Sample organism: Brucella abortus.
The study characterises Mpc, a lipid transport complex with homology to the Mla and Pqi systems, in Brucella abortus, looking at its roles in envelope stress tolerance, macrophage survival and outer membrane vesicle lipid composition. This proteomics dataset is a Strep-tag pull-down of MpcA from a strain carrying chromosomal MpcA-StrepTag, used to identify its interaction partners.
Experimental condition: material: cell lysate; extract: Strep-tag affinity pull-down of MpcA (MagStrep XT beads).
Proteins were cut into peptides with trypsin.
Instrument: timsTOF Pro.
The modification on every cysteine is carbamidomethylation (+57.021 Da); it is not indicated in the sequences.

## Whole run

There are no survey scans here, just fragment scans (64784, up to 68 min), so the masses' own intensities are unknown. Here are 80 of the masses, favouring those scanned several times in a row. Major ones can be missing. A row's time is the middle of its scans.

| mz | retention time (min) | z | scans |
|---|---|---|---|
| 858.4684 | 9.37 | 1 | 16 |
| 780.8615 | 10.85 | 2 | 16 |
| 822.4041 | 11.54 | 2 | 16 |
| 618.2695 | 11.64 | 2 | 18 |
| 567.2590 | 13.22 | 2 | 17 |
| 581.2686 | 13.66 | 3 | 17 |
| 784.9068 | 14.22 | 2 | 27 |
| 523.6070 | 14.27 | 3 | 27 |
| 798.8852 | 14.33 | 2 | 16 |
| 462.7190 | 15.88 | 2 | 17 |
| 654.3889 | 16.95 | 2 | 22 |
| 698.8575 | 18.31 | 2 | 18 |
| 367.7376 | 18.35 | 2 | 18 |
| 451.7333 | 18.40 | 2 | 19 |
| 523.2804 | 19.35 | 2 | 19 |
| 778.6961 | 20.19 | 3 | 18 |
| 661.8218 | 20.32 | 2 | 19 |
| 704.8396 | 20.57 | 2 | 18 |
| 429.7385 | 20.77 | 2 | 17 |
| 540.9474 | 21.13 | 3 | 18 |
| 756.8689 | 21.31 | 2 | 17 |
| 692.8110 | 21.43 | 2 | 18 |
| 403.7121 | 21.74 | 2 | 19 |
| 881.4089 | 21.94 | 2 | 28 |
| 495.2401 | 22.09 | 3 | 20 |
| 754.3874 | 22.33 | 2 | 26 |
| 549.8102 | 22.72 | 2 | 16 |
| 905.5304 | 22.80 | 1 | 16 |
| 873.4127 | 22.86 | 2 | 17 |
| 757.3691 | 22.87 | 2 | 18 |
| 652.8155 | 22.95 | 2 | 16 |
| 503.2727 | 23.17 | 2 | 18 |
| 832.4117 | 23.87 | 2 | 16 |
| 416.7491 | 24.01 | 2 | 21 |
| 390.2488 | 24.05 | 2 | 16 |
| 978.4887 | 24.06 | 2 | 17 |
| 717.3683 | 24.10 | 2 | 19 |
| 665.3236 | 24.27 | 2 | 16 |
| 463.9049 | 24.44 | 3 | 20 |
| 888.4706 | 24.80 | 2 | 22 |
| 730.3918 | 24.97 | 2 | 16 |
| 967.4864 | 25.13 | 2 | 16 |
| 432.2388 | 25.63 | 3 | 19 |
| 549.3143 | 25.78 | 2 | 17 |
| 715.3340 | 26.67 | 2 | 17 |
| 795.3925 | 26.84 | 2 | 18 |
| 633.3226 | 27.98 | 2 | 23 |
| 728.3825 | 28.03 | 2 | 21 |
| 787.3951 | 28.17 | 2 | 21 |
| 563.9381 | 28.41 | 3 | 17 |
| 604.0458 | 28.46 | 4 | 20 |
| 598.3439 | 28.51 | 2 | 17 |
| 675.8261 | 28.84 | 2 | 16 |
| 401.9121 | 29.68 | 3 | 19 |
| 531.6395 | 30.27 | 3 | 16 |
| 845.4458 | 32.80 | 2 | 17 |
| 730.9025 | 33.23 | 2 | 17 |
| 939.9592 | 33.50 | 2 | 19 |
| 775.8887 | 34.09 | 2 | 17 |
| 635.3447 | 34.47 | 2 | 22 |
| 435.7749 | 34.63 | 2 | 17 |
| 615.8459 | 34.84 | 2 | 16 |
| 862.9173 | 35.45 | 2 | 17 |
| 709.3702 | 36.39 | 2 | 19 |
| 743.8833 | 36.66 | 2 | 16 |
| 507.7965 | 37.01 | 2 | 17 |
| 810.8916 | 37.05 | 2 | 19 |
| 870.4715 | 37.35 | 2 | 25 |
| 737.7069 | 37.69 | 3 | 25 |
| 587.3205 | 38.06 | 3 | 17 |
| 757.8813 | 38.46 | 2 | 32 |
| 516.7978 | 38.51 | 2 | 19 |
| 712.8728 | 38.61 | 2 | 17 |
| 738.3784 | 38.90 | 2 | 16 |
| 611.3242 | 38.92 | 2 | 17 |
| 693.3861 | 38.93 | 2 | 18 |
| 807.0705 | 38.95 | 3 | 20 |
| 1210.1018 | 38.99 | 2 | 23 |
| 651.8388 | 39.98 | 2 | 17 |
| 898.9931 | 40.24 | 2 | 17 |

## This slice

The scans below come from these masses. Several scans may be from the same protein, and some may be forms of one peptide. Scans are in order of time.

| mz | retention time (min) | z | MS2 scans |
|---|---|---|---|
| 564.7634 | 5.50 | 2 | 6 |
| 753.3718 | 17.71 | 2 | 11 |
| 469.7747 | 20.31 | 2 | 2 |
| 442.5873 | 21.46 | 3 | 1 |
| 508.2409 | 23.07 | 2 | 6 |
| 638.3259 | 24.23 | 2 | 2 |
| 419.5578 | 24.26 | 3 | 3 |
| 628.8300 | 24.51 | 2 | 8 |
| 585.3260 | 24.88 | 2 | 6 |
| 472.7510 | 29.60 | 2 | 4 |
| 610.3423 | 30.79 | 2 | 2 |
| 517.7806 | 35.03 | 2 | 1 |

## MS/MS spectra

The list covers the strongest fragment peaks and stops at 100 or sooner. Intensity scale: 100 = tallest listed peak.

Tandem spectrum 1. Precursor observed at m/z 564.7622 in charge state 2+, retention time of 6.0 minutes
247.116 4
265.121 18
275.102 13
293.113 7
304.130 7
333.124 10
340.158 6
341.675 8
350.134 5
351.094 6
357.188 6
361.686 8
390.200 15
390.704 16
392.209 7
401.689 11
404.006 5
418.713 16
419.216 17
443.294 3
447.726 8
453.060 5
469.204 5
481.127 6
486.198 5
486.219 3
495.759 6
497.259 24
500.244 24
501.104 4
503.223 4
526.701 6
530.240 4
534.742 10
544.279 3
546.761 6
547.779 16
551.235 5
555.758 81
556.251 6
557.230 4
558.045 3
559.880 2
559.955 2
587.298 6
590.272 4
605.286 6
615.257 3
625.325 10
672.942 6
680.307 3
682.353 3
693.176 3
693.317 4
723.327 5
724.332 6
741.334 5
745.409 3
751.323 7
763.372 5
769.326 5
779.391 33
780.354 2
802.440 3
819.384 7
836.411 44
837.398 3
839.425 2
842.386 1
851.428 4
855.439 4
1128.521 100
Fragment annotation: 1128.521 [precursor]; 555.758 [precursor-18^2+]; 836.411 [y8]; 779.391 [y7]; 500.244 [y9^2+]; 497.259 [y4]; 265.121 [a2]; 419.216 [y8^2+ iso1]; 418.713 [y8^2+]; 390.200 [y7^2+]; 275.102 [b2-18]; 625.325 [y5]; 341.675 [y6^2+]; 819.384 [y8-17]; 293.113 [b2]; 751.323 [b7-18]; 556.251 [precursor-17^2+]; 350.134 [b3]; 741.334 [a7]; 769.326 [b7]; 486.198 [b5-18]
ID: EYGPGQHGQR - 0.99

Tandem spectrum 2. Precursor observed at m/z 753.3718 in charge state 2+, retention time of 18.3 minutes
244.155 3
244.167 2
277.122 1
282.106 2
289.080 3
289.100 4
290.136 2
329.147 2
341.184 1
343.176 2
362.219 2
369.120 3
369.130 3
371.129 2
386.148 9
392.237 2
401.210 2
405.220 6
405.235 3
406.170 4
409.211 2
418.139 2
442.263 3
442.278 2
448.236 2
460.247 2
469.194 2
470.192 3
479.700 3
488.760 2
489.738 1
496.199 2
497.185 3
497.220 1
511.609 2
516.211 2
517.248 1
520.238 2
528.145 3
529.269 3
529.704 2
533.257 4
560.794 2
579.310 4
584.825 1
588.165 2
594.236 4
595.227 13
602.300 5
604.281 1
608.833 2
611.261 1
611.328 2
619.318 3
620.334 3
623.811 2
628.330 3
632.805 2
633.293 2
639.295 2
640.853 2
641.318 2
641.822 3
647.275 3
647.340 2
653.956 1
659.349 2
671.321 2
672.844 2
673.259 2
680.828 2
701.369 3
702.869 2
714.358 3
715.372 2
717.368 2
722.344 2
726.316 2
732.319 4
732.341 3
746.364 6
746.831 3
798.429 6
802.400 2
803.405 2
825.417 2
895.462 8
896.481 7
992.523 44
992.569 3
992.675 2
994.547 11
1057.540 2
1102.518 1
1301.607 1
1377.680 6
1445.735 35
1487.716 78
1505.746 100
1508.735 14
Fragment annotation: no ion series assigned
ID: no reliable match

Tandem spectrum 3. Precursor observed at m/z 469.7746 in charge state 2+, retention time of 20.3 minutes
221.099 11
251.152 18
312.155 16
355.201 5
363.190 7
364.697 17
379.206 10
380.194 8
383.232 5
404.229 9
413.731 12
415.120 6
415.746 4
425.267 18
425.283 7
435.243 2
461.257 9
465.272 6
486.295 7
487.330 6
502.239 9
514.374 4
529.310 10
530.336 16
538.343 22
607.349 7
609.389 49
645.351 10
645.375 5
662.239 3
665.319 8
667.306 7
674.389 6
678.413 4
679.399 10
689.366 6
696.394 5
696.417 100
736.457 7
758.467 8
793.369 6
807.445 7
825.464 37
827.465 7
Fragment annotation: 696.417 [y6]; 609.389 [y5]; 825.464 [y7]; 538.343 [y4]; 251.152 [int IH]; 425.267 [y3]; 312.155 [b3-18]; 679.399 [y6-17]; 404.229 [y7-18^2+]; 461.257 [precursor-17^2+]; 807.445 [y7-18]; 678.413 [y6-18]
ID: LESAIHLR - 0.99

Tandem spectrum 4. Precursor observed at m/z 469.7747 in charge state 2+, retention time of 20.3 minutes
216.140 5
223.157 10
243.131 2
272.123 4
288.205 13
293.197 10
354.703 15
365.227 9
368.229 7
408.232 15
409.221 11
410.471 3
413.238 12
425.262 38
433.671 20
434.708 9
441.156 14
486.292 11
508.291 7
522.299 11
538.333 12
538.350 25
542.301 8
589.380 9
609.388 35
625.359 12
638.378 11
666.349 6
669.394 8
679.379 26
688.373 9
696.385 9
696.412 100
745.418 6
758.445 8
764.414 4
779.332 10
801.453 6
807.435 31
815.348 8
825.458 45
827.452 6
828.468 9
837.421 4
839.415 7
The same precursor as scan 3 and at about the same time. Recurring here: that scan's y3, y4, y5, y6 and y7.
Fragment annotation: 696.412 [y6]; 825.458 [y7]; 425.262 [y3]; 609.388 [y5]; 807.435 [y7-18]; 679.379 [y6-17]; 538.350 [y4]; 408.232 [y3-17]; 288.205 [y2]; 413.238 [y7^2+]; 409.221 [int SAIH]; 243.131 [b2]
ID: LESAIHLR - 0.99

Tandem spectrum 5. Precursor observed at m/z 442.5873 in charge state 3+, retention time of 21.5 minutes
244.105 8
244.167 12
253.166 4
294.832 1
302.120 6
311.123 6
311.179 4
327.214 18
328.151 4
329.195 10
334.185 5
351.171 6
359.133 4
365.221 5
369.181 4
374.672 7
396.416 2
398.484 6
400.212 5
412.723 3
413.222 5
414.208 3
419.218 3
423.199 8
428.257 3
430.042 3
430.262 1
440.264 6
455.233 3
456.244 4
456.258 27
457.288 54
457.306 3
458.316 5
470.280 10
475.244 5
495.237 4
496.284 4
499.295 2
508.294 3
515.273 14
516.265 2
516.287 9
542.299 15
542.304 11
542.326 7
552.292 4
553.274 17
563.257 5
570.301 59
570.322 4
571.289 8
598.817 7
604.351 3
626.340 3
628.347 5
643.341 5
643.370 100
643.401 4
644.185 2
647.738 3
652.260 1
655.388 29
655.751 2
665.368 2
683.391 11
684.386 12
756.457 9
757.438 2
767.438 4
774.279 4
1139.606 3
Fragment annotation: 643.370 [y5]; 570.301 [b5]; 457.288 [y4]; 655.388 [a6]; 456.258 [b4]; 327.214 [b3]; 553.274 [b5-17]; 244.167 [y2]; 683.391 [b6]; 542.304 [a5]; 756.457 [y6]; 440.264 [y4-17]; 400.212 [int WGR]; 552.292 [b5-18]; 253.166 [b2-17]; 455.233 [b8-17^2+]; 626.340 [y5-17]; 665.368 [b6-18]
ID: RLGENIWGRPK - 0.99

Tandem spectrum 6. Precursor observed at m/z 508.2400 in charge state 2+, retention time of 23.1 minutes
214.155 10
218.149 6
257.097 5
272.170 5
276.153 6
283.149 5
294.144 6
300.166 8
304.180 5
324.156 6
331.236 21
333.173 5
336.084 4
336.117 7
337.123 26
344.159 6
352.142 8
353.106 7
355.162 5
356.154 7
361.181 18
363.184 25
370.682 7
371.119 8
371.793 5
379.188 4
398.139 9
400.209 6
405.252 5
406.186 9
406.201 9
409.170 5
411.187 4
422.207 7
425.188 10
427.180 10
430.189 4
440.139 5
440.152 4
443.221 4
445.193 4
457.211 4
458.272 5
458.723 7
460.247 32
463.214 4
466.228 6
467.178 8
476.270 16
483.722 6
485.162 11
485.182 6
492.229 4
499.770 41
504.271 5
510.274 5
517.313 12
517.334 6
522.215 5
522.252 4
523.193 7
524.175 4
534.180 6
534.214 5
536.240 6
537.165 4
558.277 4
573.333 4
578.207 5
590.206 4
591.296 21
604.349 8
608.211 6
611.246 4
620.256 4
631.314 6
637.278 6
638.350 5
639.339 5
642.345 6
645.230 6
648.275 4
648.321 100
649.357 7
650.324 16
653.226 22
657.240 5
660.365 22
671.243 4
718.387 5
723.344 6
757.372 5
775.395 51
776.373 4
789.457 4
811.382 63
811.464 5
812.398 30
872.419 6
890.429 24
Fragment annotation: 648.321 [y6]; 811.382 [y7]; 363.184 [y3]; 591.296 [y5]; 476.270 [y4]; 425.188 [b4]; 406.201 [y7^2+]; 336.117 [int YGD]; 276.153 [y2]; 445.193 [int DISE]
ID: GFYGDISEK - 0.99
Apparently also in the isolation window: QLDSIVGER, charge 2, m/z 508.77; its peaks: 361.181 [y3]; 460.247 [y4]; 573.333 [y5]; 660.365 [y6]; 775.395 [y7]

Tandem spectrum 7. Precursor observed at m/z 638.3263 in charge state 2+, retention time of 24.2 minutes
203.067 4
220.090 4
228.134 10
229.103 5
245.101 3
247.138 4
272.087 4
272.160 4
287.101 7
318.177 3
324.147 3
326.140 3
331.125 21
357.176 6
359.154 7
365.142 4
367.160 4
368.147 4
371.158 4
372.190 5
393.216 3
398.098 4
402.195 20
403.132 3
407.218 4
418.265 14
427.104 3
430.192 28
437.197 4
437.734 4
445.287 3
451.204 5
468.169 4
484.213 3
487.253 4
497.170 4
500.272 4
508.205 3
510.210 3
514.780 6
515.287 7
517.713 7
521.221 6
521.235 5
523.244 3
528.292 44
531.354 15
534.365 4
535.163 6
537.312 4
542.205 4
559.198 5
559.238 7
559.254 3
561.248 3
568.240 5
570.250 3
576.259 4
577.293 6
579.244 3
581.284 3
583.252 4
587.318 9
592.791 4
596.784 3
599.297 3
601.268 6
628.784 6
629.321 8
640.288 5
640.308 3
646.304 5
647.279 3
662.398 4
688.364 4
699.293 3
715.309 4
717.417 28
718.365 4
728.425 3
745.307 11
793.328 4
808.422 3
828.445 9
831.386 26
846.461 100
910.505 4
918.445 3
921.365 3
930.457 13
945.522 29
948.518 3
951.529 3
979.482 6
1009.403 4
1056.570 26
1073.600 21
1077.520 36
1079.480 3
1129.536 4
Fragment annotation: 846.461 [y8]; 528.292 [y10-18^2+]; 945.522 [y9]; 717.417 [y7]; 430.192 [b4]; 1056.570 [y10-17]; 1073.600 [y10]; 331.125 [b3]; 531.354 [y5]; 418.265 [y4]; 745.307 [b7]; 228.134 [int QV]; 828.445 [y8-18]; 629.321 [precursor-18^2+]; 559.238 [b5]; 357.176 [int QVE]; 1129.536 [b11]; 203.067 [b2]; 272.160 [int GLT]; 542.205 [b5-17]
ID: SDQVEGEIGLTK - 0.99
Apparently also in the isolation window: VVFVDESGPAQK, charge 2, m/z 638.33; its peaks: 587.318 [y6]; 831.386 [y8]; 930.457 [b9]; 1077.520 [y10]

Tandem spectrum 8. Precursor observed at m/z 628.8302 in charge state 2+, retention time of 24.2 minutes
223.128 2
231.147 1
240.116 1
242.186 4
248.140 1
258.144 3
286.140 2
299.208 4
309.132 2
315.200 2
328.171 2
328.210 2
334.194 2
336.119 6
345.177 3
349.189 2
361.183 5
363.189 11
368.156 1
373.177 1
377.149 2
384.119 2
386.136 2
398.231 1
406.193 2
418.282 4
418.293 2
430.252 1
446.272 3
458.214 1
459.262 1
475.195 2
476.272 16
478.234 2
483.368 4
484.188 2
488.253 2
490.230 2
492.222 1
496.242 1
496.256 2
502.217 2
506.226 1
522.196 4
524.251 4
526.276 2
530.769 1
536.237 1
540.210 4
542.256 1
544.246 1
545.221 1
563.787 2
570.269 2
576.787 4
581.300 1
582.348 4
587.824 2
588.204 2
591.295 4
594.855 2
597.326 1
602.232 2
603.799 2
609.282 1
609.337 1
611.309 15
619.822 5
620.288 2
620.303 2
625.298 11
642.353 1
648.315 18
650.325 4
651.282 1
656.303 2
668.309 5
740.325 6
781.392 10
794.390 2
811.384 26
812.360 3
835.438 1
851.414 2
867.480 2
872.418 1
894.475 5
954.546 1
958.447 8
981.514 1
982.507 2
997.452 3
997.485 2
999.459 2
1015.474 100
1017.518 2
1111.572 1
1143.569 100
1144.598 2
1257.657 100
Relative to scan 6, this peptide measures about 241.18 Da heavier. The peaks in common include scan 6's y3, y4, y5, y6, y7 and y7^2+.
Fragment annotation: 1015.474 [y9]; 1143.569 [y10]; 811.384 [y7]; 648.315 [y6]; 476.272 [y4]; 363.189 [y3]; 781.392 [b7]; 958.447 [y8]; 336.119 [int YGD]; 894.475 [b8]; 619.822 [precursor-18^2+]; 418.282 [a4]; 242.186 [b2]; 299.208 [b3]; 591.295 [y5]; 258.144 [y2-18]; 446.272 [b4]; 345.177 [y3-18]; 997.452 [y9-18]; 496.256 [int KGFY]; 286.140 [int GDI]; 406.193 [y7^2+]; 981.514 [b9]; 609.337 [b5]
ID: LKGFYGDISEK - 0.99

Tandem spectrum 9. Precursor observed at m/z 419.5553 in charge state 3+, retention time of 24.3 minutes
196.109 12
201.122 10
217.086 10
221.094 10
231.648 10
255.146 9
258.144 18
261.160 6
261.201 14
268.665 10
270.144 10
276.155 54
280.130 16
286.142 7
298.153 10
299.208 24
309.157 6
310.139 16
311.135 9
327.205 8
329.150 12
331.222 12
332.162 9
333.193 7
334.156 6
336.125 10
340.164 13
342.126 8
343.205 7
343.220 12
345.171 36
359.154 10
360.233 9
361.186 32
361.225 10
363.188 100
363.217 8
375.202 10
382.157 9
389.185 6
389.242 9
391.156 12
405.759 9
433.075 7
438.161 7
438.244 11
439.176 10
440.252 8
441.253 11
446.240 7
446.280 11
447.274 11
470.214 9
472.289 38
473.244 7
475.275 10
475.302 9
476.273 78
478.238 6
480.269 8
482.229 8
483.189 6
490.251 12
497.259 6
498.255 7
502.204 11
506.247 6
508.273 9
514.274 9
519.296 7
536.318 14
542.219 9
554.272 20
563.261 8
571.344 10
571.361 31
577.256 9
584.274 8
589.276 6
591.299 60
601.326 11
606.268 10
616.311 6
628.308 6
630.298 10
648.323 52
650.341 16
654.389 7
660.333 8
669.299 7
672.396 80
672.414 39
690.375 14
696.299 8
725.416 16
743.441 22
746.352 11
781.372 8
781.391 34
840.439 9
Same neutral mass as scan 8, in a different charge state and at about the same time. Shared peaks include scan 8's b3, b4, b7, y3, y4, y5 and y6.
Fragment annotation: 363.188 [y3]; 476.273 [y4]; 591.299 [y5]; 276.155 [y2]; 648.323 [y6]; 781.391 [b7]; 299.208 [b3]; 258.144 [y2-18]; 446.280 [b4]; 333.193 [int KGF]; 286.142 [int GDI]; 483.189 [int FYGD]
ID: LKGFYGDISEK - 0.99

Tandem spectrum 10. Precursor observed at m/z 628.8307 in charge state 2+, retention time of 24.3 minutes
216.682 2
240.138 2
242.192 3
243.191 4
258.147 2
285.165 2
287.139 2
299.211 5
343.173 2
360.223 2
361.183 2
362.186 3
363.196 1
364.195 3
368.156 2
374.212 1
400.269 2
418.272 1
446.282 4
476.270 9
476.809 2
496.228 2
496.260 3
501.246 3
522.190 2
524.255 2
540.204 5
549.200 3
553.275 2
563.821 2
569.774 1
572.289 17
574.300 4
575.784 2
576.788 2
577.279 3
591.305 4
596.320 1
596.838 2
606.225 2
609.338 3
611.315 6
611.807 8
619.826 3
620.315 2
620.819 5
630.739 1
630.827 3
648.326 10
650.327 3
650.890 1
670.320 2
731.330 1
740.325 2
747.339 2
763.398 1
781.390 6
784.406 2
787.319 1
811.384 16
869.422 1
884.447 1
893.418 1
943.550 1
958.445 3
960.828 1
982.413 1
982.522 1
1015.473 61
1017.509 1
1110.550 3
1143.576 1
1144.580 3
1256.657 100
Same precursor as scan 8 and at about the same time. The peaks in common include that scan's b7, y4, y5, y6, y7, y8, y9 and y10.
Fragment annotation: 1256.657 [precursor]; 1015.473 [y9]; 572.289 [y10^2+]; 811.384 [y7]; 648.326 [y6]; 476.270 [y4]; 781.390 [b7]; 299.211 [b3]; 446.282 [b4]; 591.305 [y5]; 958.445 [y8]; 1110.550 [b10]; 609.338 [b5]; 496.260 [int KGFY]; 619.826 [precursor-18^2+]; 620.315 [precursor-17^2+]; 258.147 [y2-18]; 1143.576 [y10]
ID: LKGFYGDISEK - 0.99

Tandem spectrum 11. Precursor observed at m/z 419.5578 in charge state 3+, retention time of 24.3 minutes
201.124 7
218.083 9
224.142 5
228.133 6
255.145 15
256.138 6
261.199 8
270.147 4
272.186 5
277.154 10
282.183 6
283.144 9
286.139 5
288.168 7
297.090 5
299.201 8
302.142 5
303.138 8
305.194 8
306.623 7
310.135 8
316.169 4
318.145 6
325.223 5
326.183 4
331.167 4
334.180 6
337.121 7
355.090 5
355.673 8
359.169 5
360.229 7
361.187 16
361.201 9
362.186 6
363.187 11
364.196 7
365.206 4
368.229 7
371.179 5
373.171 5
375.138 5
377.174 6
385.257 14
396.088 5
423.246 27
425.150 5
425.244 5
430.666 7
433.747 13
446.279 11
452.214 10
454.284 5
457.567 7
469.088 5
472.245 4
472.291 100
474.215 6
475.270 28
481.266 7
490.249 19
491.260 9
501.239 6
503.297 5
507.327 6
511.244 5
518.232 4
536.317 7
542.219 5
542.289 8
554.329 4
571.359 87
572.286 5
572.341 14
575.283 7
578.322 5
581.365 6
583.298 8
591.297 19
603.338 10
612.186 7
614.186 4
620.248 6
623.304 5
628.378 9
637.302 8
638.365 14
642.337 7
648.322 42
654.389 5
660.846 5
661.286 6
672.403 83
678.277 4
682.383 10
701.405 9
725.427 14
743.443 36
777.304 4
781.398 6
The same neutral mass as scan 10, at another charge and at about the same time. The peaks in common include scan 10's b4, b7, y5, y6 and y10^2+.
Fragment annotation: 648.322 [y6]; 591.297 [y5]; 363.187 [y3]; 446.279 [b4]; 491.260 [b9^2+]; 781.398 [b7]; 282.183 [b3-17]; 572.286 [y10^2+]
ID: LKGFYGDISEK - 0.90

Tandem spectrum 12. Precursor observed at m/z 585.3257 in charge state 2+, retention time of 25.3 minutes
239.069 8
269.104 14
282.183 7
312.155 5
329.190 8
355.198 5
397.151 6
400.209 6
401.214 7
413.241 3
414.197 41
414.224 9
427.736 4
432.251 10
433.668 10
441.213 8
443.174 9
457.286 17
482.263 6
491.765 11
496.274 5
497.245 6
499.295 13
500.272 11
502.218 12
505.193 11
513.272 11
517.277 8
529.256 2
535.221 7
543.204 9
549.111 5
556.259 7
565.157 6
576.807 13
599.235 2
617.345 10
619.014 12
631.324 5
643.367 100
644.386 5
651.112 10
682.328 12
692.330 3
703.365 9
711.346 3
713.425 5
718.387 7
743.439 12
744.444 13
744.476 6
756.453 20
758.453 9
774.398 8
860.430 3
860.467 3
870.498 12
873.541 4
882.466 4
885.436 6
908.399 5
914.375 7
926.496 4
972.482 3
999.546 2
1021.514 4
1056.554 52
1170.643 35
Compared with scan 5, the neutral mass is about 156.10 Da lighter. Shared peaks include that scan's y4, y5 and y6. Moved by the same mass: scan 5's b5 to 414.197 (b4 here).
Fragment annotation: 643.367 [y5]; 1056.554 [y9]; 414.197 [b4]; 756.453 [y6]; 457.286 [y4]; 576.807 [precursor-17^2+]; 870.498 [y7]; 500.272 [y8^2+]; 491.765 [y8-17^2+]; 400.209 [int WGR]; 926.496 [b8]; 999.546 [y8]
ID: LGENIWGRPK - 0.99

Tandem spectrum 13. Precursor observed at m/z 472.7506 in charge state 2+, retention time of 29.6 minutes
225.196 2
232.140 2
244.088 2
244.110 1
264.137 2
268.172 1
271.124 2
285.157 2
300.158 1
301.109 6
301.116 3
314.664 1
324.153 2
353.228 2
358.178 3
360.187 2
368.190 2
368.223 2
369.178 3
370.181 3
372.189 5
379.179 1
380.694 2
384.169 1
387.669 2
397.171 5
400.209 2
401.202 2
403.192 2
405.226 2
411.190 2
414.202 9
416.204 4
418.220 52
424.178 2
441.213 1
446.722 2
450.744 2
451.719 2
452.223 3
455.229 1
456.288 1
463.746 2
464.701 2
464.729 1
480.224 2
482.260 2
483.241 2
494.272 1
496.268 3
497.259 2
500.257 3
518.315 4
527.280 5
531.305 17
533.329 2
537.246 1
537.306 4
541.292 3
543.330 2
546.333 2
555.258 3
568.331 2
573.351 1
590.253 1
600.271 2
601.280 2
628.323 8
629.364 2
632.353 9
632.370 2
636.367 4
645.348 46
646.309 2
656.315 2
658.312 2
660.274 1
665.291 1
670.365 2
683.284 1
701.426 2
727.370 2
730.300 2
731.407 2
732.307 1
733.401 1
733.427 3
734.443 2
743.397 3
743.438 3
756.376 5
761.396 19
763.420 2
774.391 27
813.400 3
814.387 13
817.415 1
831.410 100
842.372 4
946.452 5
Relative to scan 12, the neutral mass is about 225.15 Da lighter. The peaks in common include that scan's b4. Shifted by that mass: scan 12's y4 to 232.140 (y2 here), y5 to 418.220 (y3 here), y6 to 531.305 (y4 here), y7 to 645.348 (y5 here), y8 to 774.391 (y6 here).
Fragment annotation: 831.410 [y7]; 418.220 [y3]; 645.348 [y5]; 774.391 [y6]; 531.305 [y4]; 814.387 [y7-17]; 414.202 [b4]; 628.323 [y5-17]; 397.171 [b4-17]; 756.376 [y6-18]; 527.280 [b5]; 416.204 [y7^2+]; 301.116 [int GEN]; 813.400 [y7-18]; 463.746 [precursor-18^2+]; 400.209 [y3-18]; 232.140 [y2]; 300.158 [b3]; 379.179 [y6-17^2+]; 244.110 [int WG]; 314.664 [y5-17^2+]
ID: LGENIWGR - 0.99

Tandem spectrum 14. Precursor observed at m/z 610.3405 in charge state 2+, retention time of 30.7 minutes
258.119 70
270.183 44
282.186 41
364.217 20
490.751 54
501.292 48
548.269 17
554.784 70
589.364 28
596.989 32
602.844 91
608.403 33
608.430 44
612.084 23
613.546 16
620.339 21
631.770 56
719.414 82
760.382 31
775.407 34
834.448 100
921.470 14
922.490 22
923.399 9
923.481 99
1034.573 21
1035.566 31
Fragment annotation: 834.448 [y7]; 719.414 [y6]; 282.186 [b3-17]; 1034.573 [y9]; 921.470 [y8]
ID: GKLSDFGVQLR - 0.90

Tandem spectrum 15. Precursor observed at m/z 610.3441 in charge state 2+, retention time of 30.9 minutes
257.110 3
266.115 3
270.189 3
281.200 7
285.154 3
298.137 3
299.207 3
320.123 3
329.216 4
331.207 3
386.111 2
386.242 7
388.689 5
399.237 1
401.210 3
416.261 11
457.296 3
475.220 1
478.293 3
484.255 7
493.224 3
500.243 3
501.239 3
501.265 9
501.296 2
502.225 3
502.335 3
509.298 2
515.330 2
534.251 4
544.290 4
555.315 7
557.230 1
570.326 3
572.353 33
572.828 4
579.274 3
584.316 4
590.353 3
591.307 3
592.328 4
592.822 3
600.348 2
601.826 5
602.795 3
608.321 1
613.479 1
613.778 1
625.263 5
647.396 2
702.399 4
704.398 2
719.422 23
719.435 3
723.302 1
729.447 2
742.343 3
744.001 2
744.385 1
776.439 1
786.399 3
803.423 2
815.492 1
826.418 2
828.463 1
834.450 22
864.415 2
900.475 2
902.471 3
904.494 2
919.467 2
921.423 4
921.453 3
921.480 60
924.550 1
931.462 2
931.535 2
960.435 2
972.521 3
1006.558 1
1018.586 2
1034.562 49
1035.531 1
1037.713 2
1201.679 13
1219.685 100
The same precursor as scan 14 and at about the same time. Shared peaks include that scan's y6, y7, y8 and y9.
Fragment annotation: 1219.685 [precursor]; 921.480 [y8]; 1034.562 [y9]; 572.353 [y5]; 719.422 [y6]; 834.450 [y7]; 416.261 [y3]; 501.265 [b5]; 281.200 [b3-18]; 386.242 [b4]; 601.826 [precursor-17^2+]; 329.216 [int KLS]; 702.399 [y6-17]; 572.828 [y10-18^2+]; 320.123 [int DFG]; 299.207 [b3]; 285.154 [int GVQ]; 515.330 [y4]; 399.237 [y3-17]
ID: GKLSDFGVQLR - 0.99

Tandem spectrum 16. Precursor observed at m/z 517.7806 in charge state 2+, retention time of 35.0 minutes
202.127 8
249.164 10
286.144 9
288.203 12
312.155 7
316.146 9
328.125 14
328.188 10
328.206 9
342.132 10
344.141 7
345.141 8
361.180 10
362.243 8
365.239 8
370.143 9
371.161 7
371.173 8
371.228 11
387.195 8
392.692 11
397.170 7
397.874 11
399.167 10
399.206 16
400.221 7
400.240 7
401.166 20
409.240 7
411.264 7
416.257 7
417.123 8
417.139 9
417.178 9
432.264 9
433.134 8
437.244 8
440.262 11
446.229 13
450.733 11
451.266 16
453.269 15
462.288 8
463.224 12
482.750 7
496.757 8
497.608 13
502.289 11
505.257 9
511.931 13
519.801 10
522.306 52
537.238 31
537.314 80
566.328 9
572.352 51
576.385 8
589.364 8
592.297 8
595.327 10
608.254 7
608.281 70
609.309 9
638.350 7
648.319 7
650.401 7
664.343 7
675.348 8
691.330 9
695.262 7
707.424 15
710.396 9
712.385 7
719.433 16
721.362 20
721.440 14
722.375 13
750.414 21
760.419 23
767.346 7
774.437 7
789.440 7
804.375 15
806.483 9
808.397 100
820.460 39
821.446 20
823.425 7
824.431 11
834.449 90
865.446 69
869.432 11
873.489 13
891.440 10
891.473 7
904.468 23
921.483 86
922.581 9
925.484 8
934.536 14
Against scan 15, this peptide measures about 185.13 Da lighter. Shared peaks include scan 15's y3, y5, y6, y7 and y8. Moved by the same mass: that scan's b5 to 316.146 (b3 here).
Fragment annotation: 834.449 [y7]; 921.483 [y8]; 572.352 [y5]; 904.468 [y8-17]; 719.433 [y6]; 463.224 [b4]; 288.203 [y2]; 316.146 [b3]; 416.257 [y3]
ID: LSDFGVQLR - 0.90
Apparently also in the isolation window: GIDDIAYIR, charge 2, m/z 518.28; its peaks: 401.166 [b4]; 451.266 [y3]; 522.306 [y4]; 750.414 [y6]; 865.446 [y7]

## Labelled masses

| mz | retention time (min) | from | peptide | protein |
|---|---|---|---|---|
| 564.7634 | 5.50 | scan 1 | EYGPGQHGQR | rpsD |
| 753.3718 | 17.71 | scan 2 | not assigned | - |
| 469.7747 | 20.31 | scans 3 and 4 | LESAIHLR | HD domain protein (Q57E76) |
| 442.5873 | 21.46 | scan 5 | RLGENIWGRPK | rpsD |
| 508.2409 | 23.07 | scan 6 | GFYGDISEK | rpsD |
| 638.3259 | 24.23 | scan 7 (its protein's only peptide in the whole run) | SDQVEGEIGLTK | Major facilitator family transporter (Q57BK0) (rests on one peptide) |
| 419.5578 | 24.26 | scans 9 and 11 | LKGFYGDISEK | rpsD |
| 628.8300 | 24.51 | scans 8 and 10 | LKGFYGDISEK | rpsD |
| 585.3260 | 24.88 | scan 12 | LGENIWGRPK | rpsD |
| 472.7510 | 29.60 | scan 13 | LGENIWGR | rpsD |
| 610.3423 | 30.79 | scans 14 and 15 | GKLSDFGVQLR | rpsD |
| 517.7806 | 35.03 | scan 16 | LSDFGVQLR | rpsD |

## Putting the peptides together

- Scans 1, 5, 6, 8, 9, 10, 11, 12, 13, 14, 15 and 16: 8 peptides of Small ribosomal subunit protein uS4 (rpsD, Q57DS5). These scans cover residues 14-24, 31-40, 43-53 and 58-68 of its 205 residues.